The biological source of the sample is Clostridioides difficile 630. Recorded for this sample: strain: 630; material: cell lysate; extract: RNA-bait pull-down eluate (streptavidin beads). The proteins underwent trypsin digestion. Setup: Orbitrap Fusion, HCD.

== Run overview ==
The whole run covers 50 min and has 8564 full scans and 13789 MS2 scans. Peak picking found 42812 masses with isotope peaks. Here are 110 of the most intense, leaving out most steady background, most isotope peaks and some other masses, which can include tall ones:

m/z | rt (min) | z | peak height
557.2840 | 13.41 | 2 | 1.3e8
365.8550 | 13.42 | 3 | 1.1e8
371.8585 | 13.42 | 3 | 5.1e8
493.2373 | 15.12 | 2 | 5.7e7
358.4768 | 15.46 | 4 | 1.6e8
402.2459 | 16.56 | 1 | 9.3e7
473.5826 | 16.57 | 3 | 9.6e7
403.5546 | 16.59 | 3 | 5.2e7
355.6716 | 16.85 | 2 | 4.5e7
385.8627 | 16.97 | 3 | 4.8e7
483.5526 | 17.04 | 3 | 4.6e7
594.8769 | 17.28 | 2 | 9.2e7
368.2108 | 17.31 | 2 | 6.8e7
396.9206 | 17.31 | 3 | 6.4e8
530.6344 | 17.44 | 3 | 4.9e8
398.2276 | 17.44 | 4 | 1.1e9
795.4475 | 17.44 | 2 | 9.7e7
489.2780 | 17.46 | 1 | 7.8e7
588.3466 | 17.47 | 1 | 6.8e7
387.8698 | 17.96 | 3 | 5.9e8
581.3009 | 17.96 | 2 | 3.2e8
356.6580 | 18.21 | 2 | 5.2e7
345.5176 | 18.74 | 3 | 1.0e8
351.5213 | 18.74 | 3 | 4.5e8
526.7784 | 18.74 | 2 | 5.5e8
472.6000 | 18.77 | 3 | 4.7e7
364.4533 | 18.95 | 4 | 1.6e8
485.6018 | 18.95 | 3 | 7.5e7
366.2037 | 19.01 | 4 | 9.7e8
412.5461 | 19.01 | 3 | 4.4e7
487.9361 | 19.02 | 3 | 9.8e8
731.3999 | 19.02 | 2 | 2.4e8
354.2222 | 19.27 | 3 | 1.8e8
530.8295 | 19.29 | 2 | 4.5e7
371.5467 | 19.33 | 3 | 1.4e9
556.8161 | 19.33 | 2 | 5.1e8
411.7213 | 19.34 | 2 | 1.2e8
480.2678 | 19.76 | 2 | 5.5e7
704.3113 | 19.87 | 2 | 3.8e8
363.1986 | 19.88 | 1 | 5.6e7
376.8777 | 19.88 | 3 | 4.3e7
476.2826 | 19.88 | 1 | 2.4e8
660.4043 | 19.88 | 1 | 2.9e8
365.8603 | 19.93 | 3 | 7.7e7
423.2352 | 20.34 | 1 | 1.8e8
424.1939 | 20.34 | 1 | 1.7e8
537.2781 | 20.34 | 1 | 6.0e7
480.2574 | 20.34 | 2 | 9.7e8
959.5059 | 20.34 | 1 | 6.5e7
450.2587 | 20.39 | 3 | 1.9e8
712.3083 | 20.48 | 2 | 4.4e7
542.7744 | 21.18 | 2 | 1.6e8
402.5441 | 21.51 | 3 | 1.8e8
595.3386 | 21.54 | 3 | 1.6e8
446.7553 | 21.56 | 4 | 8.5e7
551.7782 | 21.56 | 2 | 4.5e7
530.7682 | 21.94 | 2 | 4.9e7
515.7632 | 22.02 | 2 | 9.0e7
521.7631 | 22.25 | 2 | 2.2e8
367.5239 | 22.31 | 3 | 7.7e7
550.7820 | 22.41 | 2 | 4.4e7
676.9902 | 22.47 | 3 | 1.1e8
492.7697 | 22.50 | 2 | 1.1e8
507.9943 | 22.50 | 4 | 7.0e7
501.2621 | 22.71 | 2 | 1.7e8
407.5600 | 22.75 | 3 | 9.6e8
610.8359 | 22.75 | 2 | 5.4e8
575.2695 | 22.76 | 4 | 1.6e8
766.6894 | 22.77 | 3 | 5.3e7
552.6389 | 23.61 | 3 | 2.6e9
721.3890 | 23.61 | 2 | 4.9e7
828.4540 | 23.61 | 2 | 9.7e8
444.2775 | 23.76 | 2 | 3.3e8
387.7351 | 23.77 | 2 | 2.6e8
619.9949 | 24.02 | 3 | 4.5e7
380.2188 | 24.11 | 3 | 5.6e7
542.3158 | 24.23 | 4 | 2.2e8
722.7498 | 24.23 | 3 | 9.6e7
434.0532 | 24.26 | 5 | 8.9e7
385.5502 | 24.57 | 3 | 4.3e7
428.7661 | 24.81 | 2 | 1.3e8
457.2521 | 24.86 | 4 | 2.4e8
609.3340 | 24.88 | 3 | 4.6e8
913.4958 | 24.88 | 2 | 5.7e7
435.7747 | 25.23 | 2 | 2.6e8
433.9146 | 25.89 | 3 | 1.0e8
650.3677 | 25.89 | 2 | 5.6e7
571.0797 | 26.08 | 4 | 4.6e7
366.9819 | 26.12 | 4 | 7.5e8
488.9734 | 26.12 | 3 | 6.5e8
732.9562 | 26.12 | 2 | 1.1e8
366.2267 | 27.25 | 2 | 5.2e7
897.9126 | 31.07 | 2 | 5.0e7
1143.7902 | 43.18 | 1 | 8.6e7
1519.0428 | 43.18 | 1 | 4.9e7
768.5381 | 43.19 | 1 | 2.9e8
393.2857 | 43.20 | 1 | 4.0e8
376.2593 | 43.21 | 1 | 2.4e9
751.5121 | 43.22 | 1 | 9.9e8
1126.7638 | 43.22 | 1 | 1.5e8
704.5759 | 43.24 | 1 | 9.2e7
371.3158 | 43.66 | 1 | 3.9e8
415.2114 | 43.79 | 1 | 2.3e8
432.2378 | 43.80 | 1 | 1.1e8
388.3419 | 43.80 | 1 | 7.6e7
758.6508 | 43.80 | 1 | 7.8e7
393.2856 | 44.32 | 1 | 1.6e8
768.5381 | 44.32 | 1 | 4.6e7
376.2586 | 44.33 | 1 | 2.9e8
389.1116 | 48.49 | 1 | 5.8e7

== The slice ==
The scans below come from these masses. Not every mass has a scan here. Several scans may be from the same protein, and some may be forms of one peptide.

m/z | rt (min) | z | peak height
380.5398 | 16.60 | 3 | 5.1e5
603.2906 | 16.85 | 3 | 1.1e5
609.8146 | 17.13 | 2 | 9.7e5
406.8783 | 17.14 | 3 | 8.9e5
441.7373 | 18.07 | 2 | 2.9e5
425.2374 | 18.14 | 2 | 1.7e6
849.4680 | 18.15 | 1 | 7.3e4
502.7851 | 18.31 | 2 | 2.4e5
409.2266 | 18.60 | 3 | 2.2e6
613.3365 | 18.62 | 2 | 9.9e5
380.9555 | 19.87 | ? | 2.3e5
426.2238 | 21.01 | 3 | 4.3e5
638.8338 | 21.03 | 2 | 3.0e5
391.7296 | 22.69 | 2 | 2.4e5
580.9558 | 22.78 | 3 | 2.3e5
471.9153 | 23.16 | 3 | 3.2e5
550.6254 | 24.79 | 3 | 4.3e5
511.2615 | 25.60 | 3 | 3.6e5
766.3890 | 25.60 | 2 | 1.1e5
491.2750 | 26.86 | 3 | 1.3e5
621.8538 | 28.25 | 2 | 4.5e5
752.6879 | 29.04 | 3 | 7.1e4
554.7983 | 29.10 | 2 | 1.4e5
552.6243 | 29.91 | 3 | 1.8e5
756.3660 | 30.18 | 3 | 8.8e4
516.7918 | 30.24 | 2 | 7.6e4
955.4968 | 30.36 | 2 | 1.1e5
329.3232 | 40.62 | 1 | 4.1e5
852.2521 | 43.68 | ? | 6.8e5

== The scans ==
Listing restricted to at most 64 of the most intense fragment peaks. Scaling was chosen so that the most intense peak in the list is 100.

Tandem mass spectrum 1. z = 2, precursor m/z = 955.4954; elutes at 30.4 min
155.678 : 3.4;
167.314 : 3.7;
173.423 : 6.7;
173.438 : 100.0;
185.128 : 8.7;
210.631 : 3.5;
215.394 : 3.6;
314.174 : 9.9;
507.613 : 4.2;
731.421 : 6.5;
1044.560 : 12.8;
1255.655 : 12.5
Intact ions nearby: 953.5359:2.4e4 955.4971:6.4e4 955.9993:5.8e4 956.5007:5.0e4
Best match: AIEINNPNPTDGVDILSK - 90%
Protein: Nicotinate-nucleotide--dimethylbenzimidazole phosphoribosyltransferase (cobT, Q180T6)
Interpreted peaks: [(1044.56, "y10+"), (1255.66, "y12+"), (314.17, "b3+"), (185.13, "b2+"), (731.42, "y7+")]

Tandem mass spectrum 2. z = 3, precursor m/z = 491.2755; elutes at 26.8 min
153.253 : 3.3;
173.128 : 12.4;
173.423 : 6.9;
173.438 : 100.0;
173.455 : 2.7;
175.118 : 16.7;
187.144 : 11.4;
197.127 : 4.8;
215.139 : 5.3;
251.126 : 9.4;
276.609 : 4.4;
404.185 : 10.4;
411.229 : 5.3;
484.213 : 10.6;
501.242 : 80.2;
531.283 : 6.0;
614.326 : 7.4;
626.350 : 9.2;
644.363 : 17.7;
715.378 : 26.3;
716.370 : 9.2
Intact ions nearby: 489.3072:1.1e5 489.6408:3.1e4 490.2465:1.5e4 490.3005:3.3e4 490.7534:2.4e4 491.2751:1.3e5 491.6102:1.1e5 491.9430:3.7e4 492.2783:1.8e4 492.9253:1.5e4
Best match: SKVDTLITIPNDR - 99%
Protein: Cell division protein FtsZ (ftsZ, Q182X9)
Interpreted peaks: [(501.24, "y4+"), (715.38, "y6+"), (644.36, "b6+"), (175.12, "y1+"), (187.14, "TL-CO internal"), (484.21, "y4-NH3+"), (404.19, "y3+"), (251.13, "y4++"), (626.35, "b6-H2O+"), (614.33, "y5+"), (531.28, "b5+"), (215.14, "TL internal"), (197.13, "TL-H2O internal")]

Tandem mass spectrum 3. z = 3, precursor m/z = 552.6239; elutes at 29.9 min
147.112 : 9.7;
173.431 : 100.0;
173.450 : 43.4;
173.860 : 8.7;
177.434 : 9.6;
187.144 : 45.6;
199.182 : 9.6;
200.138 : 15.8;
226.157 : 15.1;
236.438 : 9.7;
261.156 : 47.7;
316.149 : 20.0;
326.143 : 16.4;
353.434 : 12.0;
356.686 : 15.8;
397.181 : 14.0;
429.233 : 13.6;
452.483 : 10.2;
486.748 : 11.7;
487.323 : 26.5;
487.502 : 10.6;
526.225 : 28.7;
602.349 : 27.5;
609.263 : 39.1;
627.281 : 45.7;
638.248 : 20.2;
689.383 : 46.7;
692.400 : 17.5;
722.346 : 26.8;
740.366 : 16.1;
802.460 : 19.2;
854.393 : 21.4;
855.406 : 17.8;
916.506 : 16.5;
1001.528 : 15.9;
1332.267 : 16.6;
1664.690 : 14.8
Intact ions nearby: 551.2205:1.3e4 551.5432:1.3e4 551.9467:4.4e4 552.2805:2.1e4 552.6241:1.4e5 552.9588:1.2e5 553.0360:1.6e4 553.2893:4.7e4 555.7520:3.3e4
Best match: STHAETINISDLINK - 99%
Protein: DNA mismatch repair protein MutL (mutL, Q187T7)
Interpreted peaks: [(261.16, "y2+"), (689.38, "y6+"), (627.28, "b6+"), (609.26, "b6-H2O+"), (526.23, "b5+"), (602.35, "y5+"), (722.35, "b7-H2O+"), (487.32, "y4+"), (854.39, "b8+"), (316.15, "ISD internal"), (802.46, "y7+"), (916.51, "y8+"), (326.14, "b3+"), (740.37, "b7+"), (397.18, "b4+"), (429.23, "ISDL internal"), (147.11, "y1+")]

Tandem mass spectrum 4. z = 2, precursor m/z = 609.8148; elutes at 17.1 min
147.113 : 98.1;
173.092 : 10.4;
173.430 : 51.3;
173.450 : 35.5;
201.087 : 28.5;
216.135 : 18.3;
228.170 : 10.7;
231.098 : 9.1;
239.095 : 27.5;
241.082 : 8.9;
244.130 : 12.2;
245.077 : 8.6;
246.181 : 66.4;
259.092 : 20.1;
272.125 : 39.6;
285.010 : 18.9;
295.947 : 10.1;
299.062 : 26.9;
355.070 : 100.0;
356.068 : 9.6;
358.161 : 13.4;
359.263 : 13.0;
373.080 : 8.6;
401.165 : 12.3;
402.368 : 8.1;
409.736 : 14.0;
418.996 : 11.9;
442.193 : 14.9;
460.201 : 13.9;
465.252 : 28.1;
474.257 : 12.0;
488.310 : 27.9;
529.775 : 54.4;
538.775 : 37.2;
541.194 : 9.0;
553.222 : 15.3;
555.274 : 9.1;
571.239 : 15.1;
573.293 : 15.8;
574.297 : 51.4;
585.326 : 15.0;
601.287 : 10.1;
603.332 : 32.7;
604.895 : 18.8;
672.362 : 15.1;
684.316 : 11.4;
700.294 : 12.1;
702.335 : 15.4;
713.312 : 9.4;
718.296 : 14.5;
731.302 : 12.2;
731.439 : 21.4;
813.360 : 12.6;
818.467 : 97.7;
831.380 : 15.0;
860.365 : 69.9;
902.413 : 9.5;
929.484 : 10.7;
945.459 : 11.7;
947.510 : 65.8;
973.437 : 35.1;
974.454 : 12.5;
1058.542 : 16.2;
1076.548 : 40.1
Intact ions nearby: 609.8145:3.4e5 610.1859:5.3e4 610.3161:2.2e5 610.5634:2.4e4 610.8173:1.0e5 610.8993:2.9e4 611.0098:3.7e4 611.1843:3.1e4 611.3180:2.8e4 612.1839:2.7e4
Best match: AAEESKDEIVK - 99%
Protein: Cell division protein FtsZ (ftsZ, Q182X9)
Interpreted peaks: [(147.11, "y1+"), (818.47, "y7+"), (860.37, "b8+"), (246.18, "y2+"), (947.51, "y8+"), (529.78, "y9-H2O++"), (574.30, "y10++"), (1076.55, "y9+"), (272.13, "b3+"), (538.78, "y9++"), (973.44, "b9+"), (603.33, "y5+"), (201.09, "AE internal"), (465.25, "y8-H2O++"), (488.31, "y4+"), (731.44, "y6+"), (259.09, "EE internal"), (216.14, "SK internal"), (1058.54, "y9-H2O+"), (585.33, "y5-H2O+"), (409.74, "y7++"), (460.20, "ESKD internal"), (358.16, "DEI internal"), (359.26, "y3+"), (401.17, "b4+"), (244.13, "a3+"), (474.26, "y8++"), (945.46, "a9+"), (228.17, "y2-H2O+"), (929.48, "y8-H2O+"), (173.09, "AE-CO internal"), (713.31, "b7-H2O+"), (231.10, "EE-CO internal"), (241.08, "EE-H2O internal"), (245.08, "DE internal")]

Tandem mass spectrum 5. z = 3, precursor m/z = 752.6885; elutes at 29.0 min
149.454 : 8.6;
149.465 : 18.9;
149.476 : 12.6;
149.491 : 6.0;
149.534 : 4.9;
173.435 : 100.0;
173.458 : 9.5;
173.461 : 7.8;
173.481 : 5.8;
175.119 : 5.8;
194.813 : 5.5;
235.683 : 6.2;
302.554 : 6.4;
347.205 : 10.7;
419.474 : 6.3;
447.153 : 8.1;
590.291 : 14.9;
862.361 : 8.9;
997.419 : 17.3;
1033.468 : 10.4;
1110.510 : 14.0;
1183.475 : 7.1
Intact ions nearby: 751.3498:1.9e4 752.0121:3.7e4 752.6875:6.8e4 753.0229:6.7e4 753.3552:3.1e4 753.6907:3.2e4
Best match: SKGNTVSPM[+15.9949]DIIDEYGADTAR - 90%
Protein: Leucine--tRNA ligase (leuS, Q182K8)
Interpreted peaks: [(997.42, "y9+"), (590.29, "y6+"), (1110.51, "y10+"), (347.21, "y3+"), (1033.47, "b10+"), (447.15, "SPM[+15.9949]D internal"), (175.12, "y1+")]

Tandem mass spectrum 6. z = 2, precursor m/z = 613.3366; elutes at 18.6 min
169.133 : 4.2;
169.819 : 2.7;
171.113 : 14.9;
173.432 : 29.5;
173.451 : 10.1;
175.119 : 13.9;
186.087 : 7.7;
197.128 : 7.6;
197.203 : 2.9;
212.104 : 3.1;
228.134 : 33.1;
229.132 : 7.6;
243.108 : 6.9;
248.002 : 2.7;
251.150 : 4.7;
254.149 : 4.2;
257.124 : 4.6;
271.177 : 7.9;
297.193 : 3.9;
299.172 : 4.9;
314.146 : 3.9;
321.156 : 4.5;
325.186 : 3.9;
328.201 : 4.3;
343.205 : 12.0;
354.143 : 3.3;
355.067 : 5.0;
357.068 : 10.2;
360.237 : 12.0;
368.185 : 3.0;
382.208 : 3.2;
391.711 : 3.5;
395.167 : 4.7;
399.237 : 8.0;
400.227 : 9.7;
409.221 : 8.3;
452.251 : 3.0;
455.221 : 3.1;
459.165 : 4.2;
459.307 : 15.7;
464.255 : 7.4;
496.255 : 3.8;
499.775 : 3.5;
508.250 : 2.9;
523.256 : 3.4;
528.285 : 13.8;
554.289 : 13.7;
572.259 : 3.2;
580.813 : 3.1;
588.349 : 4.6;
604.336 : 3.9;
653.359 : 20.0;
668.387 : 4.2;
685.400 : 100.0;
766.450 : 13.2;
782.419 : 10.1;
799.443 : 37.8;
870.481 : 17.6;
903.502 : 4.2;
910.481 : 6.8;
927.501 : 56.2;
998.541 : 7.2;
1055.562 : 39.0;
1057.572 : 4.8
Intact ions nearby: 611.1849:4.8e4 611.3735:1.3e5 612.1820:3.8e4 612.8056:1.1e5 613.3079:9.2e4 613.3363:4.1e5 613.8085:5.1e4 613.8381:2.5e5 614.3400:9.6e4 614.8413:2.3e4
Best match: GLGAGANPEVGKR - 99%
Protein: Cell division protein FtsZ (ftsZ, Q182X9)
Interpreted peaks: [(685.40, "y6+"), (927.50, "y9+"), (1055.56, "y11+"), (799.44, "y7+"), (228.13, "b3+"), (870.48, "y8+"), (459.31, "y4+"), (171.11, "b2+"), (175.12, "y1+"), (528.29, "y11++"), (360.24, "y3+"), (343.21, "y6++"), (782.42, "y7-NH3+"), (400.23, "y7++"), (409.22, "b6-H2O+"), (271.18, "a4+"), (186.09, "AN internal"), (464.26, "y9++"), (998.54, "y10+"), (243.11, "GAN internal"), (910.48, "y9-NH3+"), (299.17, "b4+"), (257.12, "GAGA internal"), (588.35, "y5+"), (314.15, "AGAN internal"), (604.34, "precursor-H2O++"), (391.71, "y7-NH3++"), (499.78, "y10++"), (212.10, "NP internal")]

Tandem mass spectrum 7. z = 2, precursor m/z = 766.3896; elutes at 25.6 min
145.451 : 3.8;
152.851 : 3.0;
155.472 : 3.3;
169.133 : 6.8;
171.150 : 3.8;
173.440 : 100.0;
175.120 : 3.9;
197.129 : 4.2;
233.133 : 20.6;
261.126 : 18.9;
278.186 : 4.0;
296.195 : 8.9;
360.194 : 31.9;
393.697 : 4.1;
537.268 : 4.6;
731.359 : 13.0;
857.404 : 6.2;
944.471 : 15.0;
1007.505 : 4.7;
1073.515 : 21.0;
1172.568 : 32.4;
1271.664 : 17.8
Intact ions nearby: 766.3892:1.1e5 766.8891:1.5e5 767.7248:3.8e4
Best match: M[+15.9949]LVVENVSHGFGAR - 90%
Protein: ABC-type transport system, ATP-binding protein (CD630_07850, Q189Y0)
Interpreted peaks: [(1172.57, "y11+"), (360.19, "b3+"), (1073.52, "y10+"), (233.13, "a2+"), (261.13, "b2+"), (1271.66, "y12+"), (944.47, "y9+"), (731.36, "y7+"), (296.20, "b3-CH4SO+"), (1007.51, "b9-H2O+"), (537.27, "y10++"), (197.13, "b2-CH4SO+"), (175.12, "y1+")]

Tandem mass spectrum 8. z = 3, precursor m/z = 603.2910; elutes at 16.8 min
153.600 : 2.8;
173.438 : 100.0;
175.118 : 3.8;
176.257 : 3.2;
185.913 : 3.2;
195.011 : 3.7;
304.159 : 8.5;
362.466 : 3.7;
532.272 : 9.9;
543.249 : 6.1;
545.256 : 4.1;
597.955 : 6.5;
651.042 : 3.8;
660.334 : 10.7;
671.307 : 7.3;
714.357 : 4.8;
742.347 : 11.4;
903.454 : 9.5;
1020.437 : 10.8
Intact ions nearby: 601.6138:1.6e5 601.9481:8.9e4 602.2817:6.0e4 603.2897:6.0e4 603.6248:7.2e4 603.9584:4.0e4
Best match: RQEEQAYDKQVEER - 99%
Protein: ABC-type transport system, ATP-binding protein (CD630_07850, Q189Y0)
Interpreted peaks: [(742.35, "b6+"), (1020.44, "b8+"), (660.33, "y5+"), (532.27, "y4+"), (903.45, "y7+"), (304.16, "y2+"), (671.31, "b5+"), (543.25, "b4+"), (714.36, "a6+"), (175.12, "y1+")]

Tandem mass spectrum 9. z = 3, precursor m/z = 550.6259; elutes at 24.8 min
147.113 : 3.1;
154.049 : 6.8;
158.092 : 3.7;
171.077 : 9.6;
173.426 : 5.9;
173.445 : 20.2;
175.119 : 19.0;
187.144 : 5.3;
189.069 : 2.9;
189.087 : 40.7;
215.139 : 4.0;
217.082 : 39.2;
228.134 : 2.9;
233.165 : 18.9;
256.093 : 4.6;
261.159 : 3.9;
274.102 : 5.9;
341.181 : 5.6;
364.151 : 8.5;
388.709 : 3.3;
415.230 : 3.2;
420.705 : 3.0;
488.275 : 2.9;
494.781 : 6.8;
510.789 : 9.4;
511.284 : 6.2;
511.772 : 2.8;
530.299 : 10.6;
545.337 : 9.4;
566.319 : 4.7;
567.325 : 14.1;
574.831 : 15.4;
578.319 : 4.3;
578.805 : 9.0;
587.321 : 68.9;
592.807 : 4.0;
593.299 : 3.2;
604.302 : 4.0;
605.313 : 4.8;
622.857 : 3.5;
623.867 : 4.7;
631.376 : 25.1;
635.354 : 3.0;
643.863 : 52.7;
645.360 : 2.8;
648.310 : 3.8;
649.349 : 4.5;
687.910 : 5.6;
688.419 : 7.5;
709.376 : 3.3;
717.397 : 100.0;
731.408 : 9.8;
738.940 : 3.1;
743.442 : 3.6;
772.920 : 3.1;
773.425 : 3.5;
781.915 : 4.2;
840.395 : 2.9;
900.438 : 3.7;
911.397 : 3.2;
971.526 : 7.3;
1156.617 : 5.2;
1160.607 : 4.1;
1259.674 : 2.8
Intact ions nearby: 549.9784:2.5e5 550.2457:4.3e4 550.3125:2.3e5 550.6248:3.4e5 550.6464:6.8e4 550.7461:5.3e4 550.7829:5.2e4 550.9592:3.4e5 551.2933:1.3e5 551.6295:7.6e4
Best match: SEFINATRGEGTLVR - 99%
Protein: Large ribosomal subunit assembly factor BipA (bipA, Q185Q6)
Interpreted peaks: [(717.40, "y13++"), (587.32, "y11++"), (643.86, "y12++"), (189.09, "a2+"), (217.08, "b2+"), (175.12, "y1+"), (233.17, "FI-CO internal"), (530.30, "y10++"), (731.41, "y7+"), (545.34, "y5+"), (578.81, "y11-NH3++"), (364.15, "b3+"), (971.53, "y9-NH3+"), (494.78, "y9++"), (187.14, "TL-CO internal"), (1156.62, "y11-NH3+"), (578.32, "y11-H2O++"), (781.92, "y14++"), (215.14, "TL internal"), (261.16, "FI internal"), (158.09, "y1-NH3+"), (773.43, "y14-H2O++ M+1"), (772.92, "y14-H2O++"), (635.35, "y12-NH3++"), (228.13, "IN internal")]

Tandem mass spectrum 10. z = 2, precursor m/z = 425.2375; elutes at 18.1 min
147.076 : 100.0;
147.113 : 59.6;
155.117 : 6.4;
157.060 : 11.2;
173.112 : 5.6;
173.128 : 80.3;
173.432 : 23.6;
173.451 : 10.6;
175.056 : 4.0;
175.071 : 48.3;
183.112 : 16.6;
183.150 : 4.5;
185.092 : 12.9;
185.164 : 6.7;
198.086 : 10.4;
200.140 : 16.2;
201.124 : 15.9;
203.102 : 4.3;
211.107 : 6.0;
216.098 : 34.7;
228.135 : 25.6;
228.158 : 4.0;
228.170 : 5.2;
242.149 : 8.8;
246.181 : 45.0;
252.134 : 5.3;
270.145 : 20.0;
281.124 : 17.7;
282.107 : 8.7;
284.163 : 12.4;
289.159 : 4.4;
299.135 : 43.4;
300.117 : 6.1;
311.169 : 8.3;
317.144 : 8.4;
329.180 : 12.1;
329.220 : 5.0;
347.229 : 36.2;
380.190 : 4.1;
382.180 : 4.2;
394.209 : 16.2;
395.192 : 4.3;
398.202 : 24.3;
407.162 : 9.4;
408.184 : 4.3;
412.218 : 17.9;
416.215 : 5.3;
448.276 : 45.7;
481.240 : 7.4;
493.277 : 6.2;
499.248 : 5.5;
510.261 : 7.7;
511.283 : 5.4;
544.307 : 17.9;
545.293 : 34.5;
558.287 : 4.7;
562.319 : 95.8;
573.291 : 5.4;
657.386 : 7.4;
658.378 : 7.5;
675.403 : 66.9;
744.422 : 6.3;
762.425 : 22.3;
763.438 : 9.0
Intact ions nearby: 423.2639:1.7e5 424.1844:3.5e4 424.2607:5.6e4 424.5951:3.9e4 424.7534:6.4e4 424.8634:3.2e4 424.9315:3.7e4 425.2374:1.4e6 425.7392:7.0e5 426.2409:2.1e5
Best match: SSLNTTVK - 99%
Protein: Cell division protein FtsZ (ftsZ, Q182X9)
Interpreted peaks: [(147.08, "a2+"), (562.32, "y5+"), (173.13, "SL-CO internal"), (675.40, "y6+"), (147.11, "y1+"), (175.07, "b2+"), (448.28, "y4+"), (246.18, "y2+"), (299.14, "NTT-H2O internal"), (347.23, "y3+"), (216.10, "NT internal"), (545.29, "y5-NH3+"), (228.14, "LN internal"), (270.15, "b3-H2O+"), (544.31, "y5-H2O+"), (183.11, "SL-H2O internal"), (200.14, "LN-CO internal"), (201.12, "SL internal"), (185.09, "TT-H2O internal"), (329.18, "LNT internal"), (157.06, "b2-H2O+"), (198.09, "NT-H2O internal"), (317.14, "NTT internal"), (311.17, "LNT-H2O internal"), (658.38, "y6-NH3+"), (744.42, "y7-H2O+"), (416.22, "SLNT internal"), (228.17, "y2-H2O+"), (329.22, "y3-H2O+"), (203.10, "TT internal")]

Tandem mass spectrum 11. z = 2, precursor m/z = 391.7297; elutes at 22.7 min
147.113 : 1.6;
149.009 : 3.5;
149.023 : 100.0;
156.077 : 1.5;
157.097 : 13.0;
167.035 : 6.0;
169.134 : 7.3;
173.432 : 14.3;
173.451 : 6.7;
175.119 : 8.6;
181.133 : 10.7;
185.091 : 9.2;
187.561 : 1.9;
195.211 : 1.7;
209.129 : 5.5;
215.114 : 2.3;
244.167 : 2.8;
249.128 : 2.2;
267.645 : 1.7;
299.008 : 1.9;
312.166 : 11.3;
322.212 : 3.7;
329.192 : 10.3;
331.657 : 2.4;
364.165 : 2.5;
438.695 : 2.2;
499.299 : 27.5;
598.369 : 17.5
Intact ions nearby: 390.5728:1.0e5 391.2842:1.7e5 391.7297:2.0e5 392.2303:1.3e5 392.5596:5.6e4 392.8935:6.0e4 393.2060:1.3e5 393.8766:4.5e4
Best match: SPVGLPGR - 95%
Protein: Probable nitronate monooxygenase (CD630_21200, Q185Q7)
Interpreted peaks: [(499.30, "y5+"), (598.37, "y6+"), (157.10, "a2+"), (312.17, "y3-NH3+"), (329.19, "y3+"), (185.09, "b2+"), (175.12, "y1+"), (215.11, "y2-NH3+")]

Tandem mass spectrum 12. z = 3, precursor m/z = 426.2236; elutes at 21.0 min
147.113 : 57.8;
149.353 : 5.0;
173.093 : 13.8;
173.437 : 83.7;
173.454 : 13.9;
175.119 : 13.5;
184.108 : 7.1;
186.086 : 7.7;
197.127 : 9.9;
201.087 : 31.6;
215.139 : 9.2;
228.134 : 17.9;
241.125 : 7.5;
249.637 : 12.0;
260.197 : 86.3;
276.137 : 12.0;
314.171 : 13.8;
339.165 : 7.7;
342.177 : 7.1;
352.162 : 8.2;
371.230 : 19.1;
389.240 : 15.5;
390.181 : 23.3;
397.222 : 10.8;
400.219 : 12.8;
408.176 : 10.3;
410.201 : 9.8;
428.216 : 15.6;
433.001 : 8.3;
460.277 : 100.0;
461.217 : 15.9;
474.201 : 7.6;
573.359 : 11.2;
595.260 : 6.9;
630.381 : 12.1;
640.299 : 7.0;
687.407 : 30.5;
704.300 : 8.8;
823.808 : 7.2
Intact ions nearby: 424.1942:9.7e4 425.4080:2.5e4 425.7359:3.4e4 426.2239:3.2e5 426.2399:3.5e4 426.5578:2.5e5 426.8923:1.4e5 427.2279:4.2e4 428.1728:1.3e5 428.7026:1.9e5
Best match: M[+15.9949]KNAEGGIAELK - 99%
Protein: Cell division protein FtsZ (ftsZ, Q182X9)
Interpreted peaks: [(460.28, "y4+"), (260.20, "y2+"), (147.11, "y1+"), (201.09, "AE internal"), (687.41, "y7+"), (390.18, "b3+"), (371.23, "y3-H2O+"), (228.13, "GGI internal"), (461.22, "b4+"), (389.24, "y3+"), (173.09, "AE-CO internal"), (314.17, "IAE internal"), (400.22, "y8-NH3++"), (630.38, "y6+"), (276.14, "b2+"), (573.36, "y5+"), (397.22, "b4-CH4SO+"), (704.30, "b7+"), (186.09, "NA internal")]

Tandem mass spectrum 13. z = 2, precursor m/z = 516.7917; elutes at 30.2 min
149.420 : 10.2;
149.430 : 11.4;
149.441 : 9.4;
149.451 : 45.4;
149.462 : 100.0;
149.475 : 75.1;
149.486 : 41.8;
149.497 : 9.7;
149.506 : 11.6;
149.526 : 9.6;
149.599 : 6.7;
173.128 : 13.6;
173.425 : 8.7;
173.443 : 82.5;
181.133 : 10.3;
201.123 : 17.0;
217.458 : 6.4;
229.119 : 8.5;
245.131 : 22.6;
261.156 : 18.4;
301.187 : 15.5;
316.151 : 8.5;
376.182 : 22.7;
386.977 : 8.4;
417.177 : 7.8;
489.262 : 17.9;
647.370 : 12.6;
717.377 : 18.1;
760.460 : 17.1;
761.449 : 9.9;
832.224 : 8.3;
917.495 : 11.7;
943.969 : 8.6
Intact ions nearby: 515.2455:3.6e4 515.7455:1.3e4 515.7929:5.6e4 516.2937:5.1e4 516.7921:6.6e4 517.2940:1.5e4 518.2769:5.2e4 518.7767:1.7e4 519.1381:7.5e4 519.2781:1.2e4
Best match: ISIDIIDGGK at M+2 - 90%
Protein: DNA mismatch repair protein MutL (mutL, Q187T7)
Interpreted peaks: [(376.18, "y4+"), (261.16, "y3+"), (717.38, "y7+"), (489.26, "y5+"), (201.12, "b2+"), (173.13, "a2+"), (917.50, "y9+")]

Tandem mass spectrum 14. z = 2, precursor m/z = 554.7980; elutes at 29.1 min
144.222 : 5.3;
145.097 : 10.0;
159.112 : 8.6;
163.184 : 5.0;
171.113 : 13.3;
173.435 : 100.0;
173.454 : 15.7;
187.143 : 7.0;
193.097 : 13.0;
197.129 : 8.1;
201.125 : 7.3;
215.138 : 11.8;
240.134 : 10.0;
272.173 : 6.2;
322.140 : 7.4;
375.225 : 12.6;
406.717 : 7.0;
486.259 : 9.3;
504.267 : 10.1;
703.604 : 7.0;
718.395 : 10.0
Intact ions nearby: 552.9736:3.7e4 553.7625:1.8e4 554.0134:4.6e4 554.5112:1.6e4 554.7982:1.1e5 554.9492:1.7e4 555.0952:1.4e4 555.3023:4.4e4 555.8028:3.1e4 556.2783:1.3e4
Best match: GIGYTLEKDI - 90%
Protein: Stage 0 sporulation protein A homolog (CD630_21140, Q185Q1)
Interpreted peaks: [(171.11, "b2+"), (375.23, "y3+"), (504.27, "y4+"), (718.40, "y6+"), (486.26, "y4-H2O+")]

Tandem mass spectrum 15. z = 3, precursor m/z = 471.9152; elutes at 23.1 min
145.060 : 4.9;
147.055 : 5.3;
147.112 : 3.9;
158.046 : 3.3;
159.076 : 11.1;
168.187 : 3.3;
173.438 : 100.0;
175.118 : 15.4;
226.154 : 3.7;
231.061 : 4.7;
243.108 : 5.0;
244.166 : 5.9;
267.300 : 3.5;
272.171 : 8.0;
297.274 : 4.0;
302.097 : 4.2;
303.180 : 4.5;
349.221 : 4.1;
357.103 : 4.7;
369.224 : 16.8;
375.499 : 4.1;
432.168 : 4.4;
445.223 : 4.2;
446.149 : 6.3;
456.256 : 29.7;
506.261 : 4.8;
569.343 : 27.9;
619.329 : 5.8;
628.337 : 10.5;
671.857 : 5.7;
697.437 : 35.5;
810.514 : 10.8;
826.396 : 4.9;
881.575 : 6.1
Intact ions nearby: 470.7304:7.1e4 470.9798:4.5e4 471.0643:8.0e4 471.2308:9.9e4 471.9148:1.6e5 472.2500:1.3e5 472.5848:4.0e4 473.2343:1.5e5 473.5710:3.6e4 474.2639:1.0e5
Best match: ASGSDDAIKLSPPR - 99%
Protein: Large ribosomal subunit assembly factor BipA (bipA, Q185Q6)
Interpreted peaks: [(697.44, "y6+"), (456.26, "y4+"), (569.34, "y5+"), (369.22, "y3+"), (175.12, "y1+"), (159.08, "b2+"), (810.51, "y7+"), (628.34, "y12++"), (272.17, "y2+"), (619.33, "y12-H2O++"), (671.86, "y13++"), (145.06, "SG internal"), (231.06, "DD internal"), (302.10, "DDA internal"), (349.22, "y6++")]

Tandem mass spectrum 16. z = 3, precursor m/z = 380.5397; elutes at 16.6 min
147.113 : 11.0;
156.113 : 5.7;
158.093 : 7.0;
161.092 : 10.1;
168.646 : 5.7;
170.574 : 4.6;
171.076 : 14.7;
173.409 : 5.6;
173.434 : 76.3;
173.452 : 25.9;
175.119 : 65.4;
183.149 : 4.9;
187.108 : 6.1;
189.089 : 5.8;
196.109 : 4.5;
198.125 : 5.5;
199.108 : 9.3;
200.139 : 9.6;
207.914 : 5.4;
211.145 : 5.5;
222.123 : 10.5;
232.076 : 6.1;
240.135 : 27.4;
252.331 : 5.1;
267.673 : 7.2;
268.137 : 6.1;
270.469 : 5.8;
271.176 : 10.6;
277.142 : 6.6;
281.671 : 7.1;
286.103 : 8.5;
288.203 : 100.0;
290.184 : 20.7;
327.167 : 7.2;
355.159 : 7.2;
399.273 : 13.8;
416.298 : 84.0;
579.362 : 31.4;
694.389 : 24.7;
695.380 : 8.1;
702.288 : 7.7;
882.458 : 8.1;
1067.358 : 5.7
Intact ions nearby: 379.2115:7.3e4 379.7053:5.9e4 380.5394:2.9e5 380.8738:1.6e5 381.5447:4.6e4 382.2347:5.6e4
Best match: EKSTDYKLR - 99%
Protein: DNA mismatch repair protein MutL (mutL, Q187T7)
Interpreted peaks: [(288.20, "y2+"), (416.30, "y3+"), (175.12, "y1+"), (579.36, "y4+"), (240.14, "b2-H2O+"), (694.39, "y5+"), (290.18, "y4++"), (171.08, "ST-H2O internal"), (399.27, "y3-NH3+"), (271.18, "y2-NH3+"), (161.09, "ST-CO internal"), (200.14, "y3-NH3++"), (327.17, "b3-H2O+"), (281.67, "y4-NH3++"), (158.09, "y1-NH3+"), (189.09, "ST internal")]

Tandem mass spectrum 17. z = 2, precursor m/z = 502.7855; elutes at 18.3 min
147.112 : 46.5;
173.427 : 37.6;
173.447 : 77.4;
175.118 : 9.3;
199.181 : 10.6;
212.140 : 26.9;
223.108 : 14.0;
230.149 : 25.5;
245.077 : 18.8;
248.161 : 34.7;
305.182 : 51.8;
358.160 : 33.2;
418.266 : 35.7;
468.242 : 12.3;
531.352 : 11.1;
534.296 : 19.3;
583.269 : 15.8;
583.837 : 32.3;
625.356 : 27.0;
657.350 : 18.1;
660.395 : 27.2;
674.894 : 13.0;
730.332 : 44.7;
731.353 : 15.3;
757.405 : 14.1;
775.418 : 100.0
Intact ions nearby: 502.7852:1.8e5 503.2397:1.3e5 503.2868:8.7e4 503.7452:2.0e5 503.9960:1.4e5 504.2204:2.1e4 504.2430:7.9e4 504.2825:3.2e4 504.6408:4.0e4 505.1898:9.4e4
Best match: TKDEIIGTK - 99%
Protein: DNA mismatch repair protein MutL (mutL, Q187T7)
Interpreted peaks: [(775.42, "y7+"), (305.18, "y3+"), (147.11, "y1+"), (418.27, "y4+"), (248.16, "y2+"), (358.16, "DEI internal"), (660.40, "y6+"), (212.14, "b2-H2O+"), (230.15, "b2+"), (245.08, "DE internal"), (757.41, "b7+"), (531.35, "y5+")]

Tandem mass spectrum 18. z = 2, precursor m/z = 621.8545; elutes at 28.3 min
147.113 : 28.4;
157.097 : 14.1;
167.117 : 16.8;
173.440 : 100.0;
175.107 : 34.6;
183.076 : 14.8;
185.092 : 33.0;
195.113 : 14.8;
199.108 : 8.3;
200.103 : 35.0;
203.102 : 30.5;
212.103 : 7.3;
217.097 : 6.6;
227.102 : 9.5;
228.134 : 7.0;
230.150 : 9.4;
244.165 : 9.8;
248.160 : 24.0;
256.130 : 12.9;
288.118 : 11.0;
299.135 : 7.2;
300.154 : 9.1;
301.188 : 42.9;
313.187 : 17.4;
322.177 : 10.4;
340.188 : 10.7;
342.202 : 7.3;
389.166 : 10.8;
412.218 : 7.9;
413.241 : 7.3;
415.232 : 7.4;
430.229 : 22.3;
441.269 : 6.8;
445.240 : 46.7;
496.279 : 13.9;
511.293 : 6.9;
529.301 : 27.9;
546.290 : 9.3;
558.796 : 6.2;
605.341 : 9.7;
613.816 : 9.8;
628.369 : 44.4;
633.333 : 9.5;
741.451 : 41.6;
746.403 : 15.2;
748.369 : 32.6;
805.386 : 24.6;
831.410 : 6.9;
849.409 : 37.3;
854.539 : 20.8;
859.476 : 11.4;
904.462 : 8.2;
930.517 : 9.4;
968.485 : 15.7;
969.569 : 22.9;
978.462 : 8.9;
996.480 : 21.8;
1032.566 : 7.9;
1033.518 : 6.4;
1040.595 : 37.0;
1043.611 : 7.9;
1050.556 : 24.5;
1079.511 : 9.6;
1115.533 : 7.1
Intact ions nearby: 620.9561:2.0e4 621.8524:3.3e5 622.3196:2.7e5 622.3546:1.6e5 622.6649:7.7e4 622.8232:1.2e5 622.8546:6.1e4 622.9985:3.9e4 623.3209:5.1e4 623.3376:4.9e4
Best match: TTADLIVVEGPK - 90%
Protein: Probable nitronate monooxygenase (CD630_21200, Q185Q7)
Interpreted peaks: [(628.37, "y6+"), (301.19, "y3+"), (741.45, "y7+"), (1040.60, "y10+"), (175.11, "a2+"), (185.09, "b2-H2O+"), (203.10, "b2+"), (147.11, "y1+"), (529.30, "y5+"), (969.57, "y9+"), (430.23, "y4+"), (854.54, "y8+"), (256.13, "b3-H2O+"), (288.12, "TAD internal"), (389.17, "b4+"), (244.17, "y2+"), (300.15, "ADL internal"), (412.22, "y4-H2O+"), (413.24, "ADLI internal"), (342.20, "DLI internal"), (511.29, "y5-H2O+"), (441.27, "DLIV internal")]

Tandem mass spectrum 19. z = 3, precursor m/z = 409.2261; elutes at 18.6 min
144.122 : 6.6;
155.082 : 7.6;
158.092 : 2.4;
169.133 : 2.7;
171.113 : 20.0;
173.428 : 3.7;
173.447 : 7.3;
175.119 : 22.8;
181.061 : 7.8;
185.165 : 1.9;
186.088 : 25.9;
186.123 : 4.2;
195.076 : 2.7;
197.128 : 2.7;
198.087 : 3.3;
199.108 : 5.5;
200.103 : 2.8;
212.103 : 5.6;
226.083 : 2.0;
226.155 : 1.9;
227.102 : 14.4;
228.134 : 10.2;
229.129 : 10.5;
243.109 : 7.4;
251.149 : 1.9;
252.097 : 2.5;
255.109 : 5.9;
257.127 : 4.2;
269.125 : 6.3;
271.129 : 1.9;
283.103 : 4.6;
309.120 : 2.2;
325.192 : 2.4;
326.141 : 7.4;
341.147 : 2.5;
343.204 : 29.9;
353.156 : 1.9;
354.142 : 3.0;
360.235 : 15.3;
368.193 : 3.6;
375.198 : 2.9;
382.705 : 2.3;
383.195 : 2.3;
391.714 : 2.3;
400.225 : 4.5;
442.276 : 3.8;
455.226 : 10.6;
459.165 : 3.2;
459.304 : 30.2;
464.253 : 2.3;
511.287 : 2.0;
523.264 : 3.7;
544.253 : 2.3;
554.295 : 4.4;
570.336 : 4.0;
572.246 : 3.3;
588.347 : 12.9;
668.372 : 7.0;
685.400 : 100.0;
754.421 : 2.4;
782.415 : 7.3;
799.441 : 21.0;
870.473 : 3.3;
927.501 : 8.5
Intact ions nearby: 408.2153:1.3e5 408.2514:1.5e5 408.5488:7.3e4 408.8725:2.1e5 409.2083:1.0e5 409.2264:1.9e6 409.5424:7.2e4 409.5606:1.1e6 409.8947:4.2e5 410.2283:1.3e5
Same neutral mass as scan 6, at another charge and at about the same time. The peaks in common include scan 6's y5+, y6+, y6++, y7+, y7++, y8+, y9+ and y9++.
Best match: GLGAGANPEVGKR - 99%
Protein: Cell division protein FtsZ (ftsZ, Q182X9)
Interpreted peaks: [(685.40, "y6+"), (459.30, "y4+"), (343.20, "y6++"), (186.09, "AN internal"), (175.12, "y1+"), (799.44, "y7+"), (171.11, "b2+"), (360.24, "y3+"), (227.10, "PE internal"), (588.35, "y5+"), (228.13, "b3+"), (927.50, "y9+"), (243.11, "GAN internal"), (782.42, "y7-NH3+"), (668.37, "y6-NH3+"), (212.10, "NP internal"), (199.11, "PE-CO internal"), (400.23, "y7++"), (186.12, "GK internal"), (570.34, "y5-H2O+"), (442.28, "y4-NH3+"), (523.26, "b7-H2O+"), (870.47, "y8+"), (200.10, "AGA internal"), (341.15, "NPE internal"), (158.09, "y1-NH3+"), (391.71, "y7-NH3++"), (383.20, "PEVG internal"), (464.25, "y9++"), (511.29, "PEVGK internal")]

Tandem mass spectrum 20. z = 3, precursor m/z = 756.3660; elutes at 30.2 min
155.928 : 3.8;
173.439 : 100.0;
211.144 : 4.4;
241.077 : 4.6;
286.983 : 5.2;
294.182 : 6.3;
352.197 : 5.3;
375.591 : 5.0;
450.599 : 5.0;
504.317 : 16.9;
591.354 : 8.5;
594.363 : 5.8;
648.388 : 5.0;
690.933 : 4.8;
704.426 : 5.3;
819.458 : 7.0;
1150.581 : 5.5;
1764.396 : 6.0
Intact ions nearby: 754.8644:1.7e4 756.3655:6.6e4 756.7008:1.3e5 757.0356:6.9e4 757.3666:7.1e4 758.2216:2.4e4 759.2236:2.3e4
Best match: QGIAKLEM[+15.9949]DDDSEDLSPLFK - 90%
Protein: Large ribosomal subunit assembly factor BipA (bipA, Q185Q6)
Interpreted peaks: [(504.32, "y4+"), (591.35, "y5+"), (819.46, "y7+"), (294.18, "y2+"), (594.36, "b6-NH3+"), (1150.58, "y10+"), (704.43, "y6+"), (352.20, "b4-H2O+")]

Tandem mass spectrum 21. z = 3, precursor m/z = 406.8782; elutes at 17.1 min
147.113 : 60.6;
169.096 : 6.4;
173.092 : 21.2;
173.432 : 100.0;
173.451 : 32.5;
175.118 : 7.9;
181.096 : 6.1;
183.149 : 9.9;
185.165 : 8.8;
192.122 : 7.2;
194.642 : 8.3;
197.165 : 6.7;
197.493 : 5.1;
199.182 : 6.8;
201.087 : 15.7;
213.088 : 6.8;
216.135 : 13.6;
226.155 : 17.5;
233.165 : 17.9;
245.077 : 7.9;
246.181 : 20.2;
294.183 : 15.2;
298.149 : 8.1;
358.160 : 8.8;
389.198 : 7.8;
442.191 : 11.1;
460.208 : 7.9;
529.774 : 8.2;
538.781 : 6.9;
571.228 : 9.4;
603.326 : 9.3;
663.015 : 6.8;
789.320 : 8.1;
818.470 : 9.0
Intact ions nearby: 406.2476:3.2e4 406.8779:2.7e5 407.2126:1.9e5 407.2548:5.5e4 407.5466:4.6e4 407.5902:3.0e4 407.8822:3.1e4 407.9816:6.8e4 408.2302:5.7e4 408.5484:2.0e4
Same neutral mass as scan 4, at another charge and at about the same time. Recurring here: scan 4's y1+, y2+, y5+, y7+ and y9++.
Best match: AAEESKDEIVK - 98%
Protein: Cell division protein FtsZ (ftsZ, Q182X9)
Interpreted peaks: [(147.11, "y1+"), (246.18, "y2+"), (603.33, "y5+"), (818.47, "y7+"), (358.16, "DEI internal"), (529.77, "y9-H2O++"), (538.78, "y9++")]

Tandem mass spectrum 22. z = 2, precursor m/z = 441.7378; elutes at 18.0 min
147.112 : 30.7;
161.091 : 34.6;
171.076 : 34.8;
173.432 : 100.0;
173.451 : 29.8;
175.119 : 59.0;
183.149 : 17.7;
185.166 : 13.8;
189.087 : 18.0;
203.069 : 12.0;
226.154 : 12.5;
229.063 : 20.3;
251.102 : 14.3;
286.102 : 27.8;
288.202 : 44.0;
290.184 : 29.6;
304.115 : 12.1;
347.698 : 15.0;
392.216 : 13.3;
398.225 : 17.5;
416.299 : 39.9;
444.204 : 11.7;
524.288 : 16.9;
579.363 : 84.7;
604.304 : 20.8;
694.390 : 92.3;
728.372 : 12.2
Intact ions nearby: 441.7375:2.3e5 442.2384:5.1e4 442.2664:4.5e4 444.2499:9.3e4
Relative to scan 16, the neutral mass is about 257.14 Da lighter. Recurring here: that scan's y1+, y2+, y3+, y4+, y4++ and y5+.
Best match: STDYKLR - 99%
Protein: DNA mismatch repair protein MutL (mutL, Q187T7)
Interpreted peaks: [(694.39, "y5+"), (579.36, "y4+"), (175.12, "y1+"), (288.20, "y2+"), (416.30, "y3+"), (171.08, "b2-H2O+"), (161.09, "a2+"), (290.18, "y4++"), (286.10, "b3-H2O+"), (189.09, "b2+"), (398.23, "y6++"), (347.70, "y5++"), (304.12, "b3+")]

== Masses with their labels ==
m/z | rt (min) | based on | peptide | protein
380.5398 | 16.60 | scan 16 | EKSTDYKLR | mutL
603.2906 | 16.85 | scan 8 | RQEEQAYDKQVEER | ABC-type transport system, ATP-binding protein (Q189Y0)
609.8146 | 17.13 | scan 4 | AAEESKDEIVK | ftsZ
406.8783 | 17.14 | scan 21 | AAEESKDEIVK | ftsZ
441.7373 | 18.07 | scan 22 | STDYKLR | mutL
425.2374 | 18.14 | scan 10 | SSLNTTVK | ftsZ
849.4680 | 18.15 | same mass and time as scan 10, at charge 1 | SSLNTTVK | ftsZ
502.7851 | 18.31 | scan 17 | TKDEIIGTK | mutL
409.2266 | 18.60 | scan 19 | GLGAGANPEVGKR | ftsZ
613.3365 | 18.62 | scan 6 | GLGAGANPEVGKR | ftsZ
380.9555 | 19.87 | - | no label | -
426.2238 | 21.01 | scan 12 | M[+15.9949]KNAEGGIAELK | ftsZ
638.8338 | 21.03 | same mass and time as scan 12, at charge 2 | M[+15.9949]KNAEGGIAELK | ftsZ
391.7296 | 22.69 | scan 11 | SPVGLPGR | Probable nitronate monooxygenase (Q185Q7)
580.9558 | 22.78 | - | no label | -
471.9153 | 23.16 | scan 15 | ASGSDDAIKLSPPR | bipA
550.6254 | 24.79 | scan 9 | SEFINATRGEGTLVR | bipA
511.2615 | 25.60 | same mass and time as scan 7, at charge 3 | M[+15.9949]LVVENVSHGFGAR | ABC-type transport system, ATP-binding protein (Q189Y0)
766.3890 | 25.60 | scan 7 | M[+15.9949]LVVENVSHGFGAR | ABC-type transport system, ATP-binding protein (Q189Y0)
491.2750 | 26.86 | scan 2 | SKVDTLITIPNDR | ftsZ
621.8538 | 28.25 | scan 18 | TTADLIVVEGPK | Probable nitronate monooxygenase (Q185Q7)
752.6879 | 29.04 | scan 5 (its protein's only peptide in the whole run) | SKGNTVSPM[+15.9949]DIIDEYGADTAR | leuS (rests on one peptide)
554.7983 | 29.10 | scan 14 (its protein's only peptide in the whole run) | GIGYTLEKDI | Stage 0 sporulation protein A homolog (Q185Q1) (rests on one peptide)
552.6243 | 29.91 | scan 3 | STHAETINISDLINK | mutL
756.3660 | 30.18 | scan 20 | QGIAKLEM[+15.9949]DDDSEDLSPLFK | bipA
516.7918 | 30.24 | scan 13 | ISIDIIDGGK at M+2 | mutL
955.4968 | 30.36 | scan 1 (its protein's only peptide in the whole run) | AIEINNPNPTDGVDILSK | cobT (rests on one peptide)
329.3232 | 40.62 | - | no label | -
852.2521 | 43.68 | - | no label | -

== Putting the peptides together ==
- Scans 2, 4, 6, 10, 12, 19 and 21: 5 peptides of Cell division protein FtsZ (ftsZ, Q182X9). These scans cover residues 69-92, 145-169 and 336-343 of its 386 residues.
- Scans 3, 13, 16, 17 and 22: 5 peptides of DNA mismatch repair protein MutL (mutL, Q187T7). These scans cover residues 44-53, 116-124, 164-178 and 354-362 of its 655 residues.
- Scans 7 and 8: 2 peptides of ABC-type transport system, ATP-binding protein (CD630_07850, Q189Y0). These scans cover residues 1-14 and 254-267 of its 516 residues.
- Scans 9, 15 and 20: 3 peptides of Large ribosomal subunit assembly factor BipA (bipA, Q185Q6). These scans cover residues 171-190, 454-468 and 548-561 of its 607 residues.
- Scans 11 and 18: 2 peptides of Probable nitronate monooxygenase (CD630_21200, Q185Q7). These scans cover residues 153-164 and 266-273 of its 352 residues.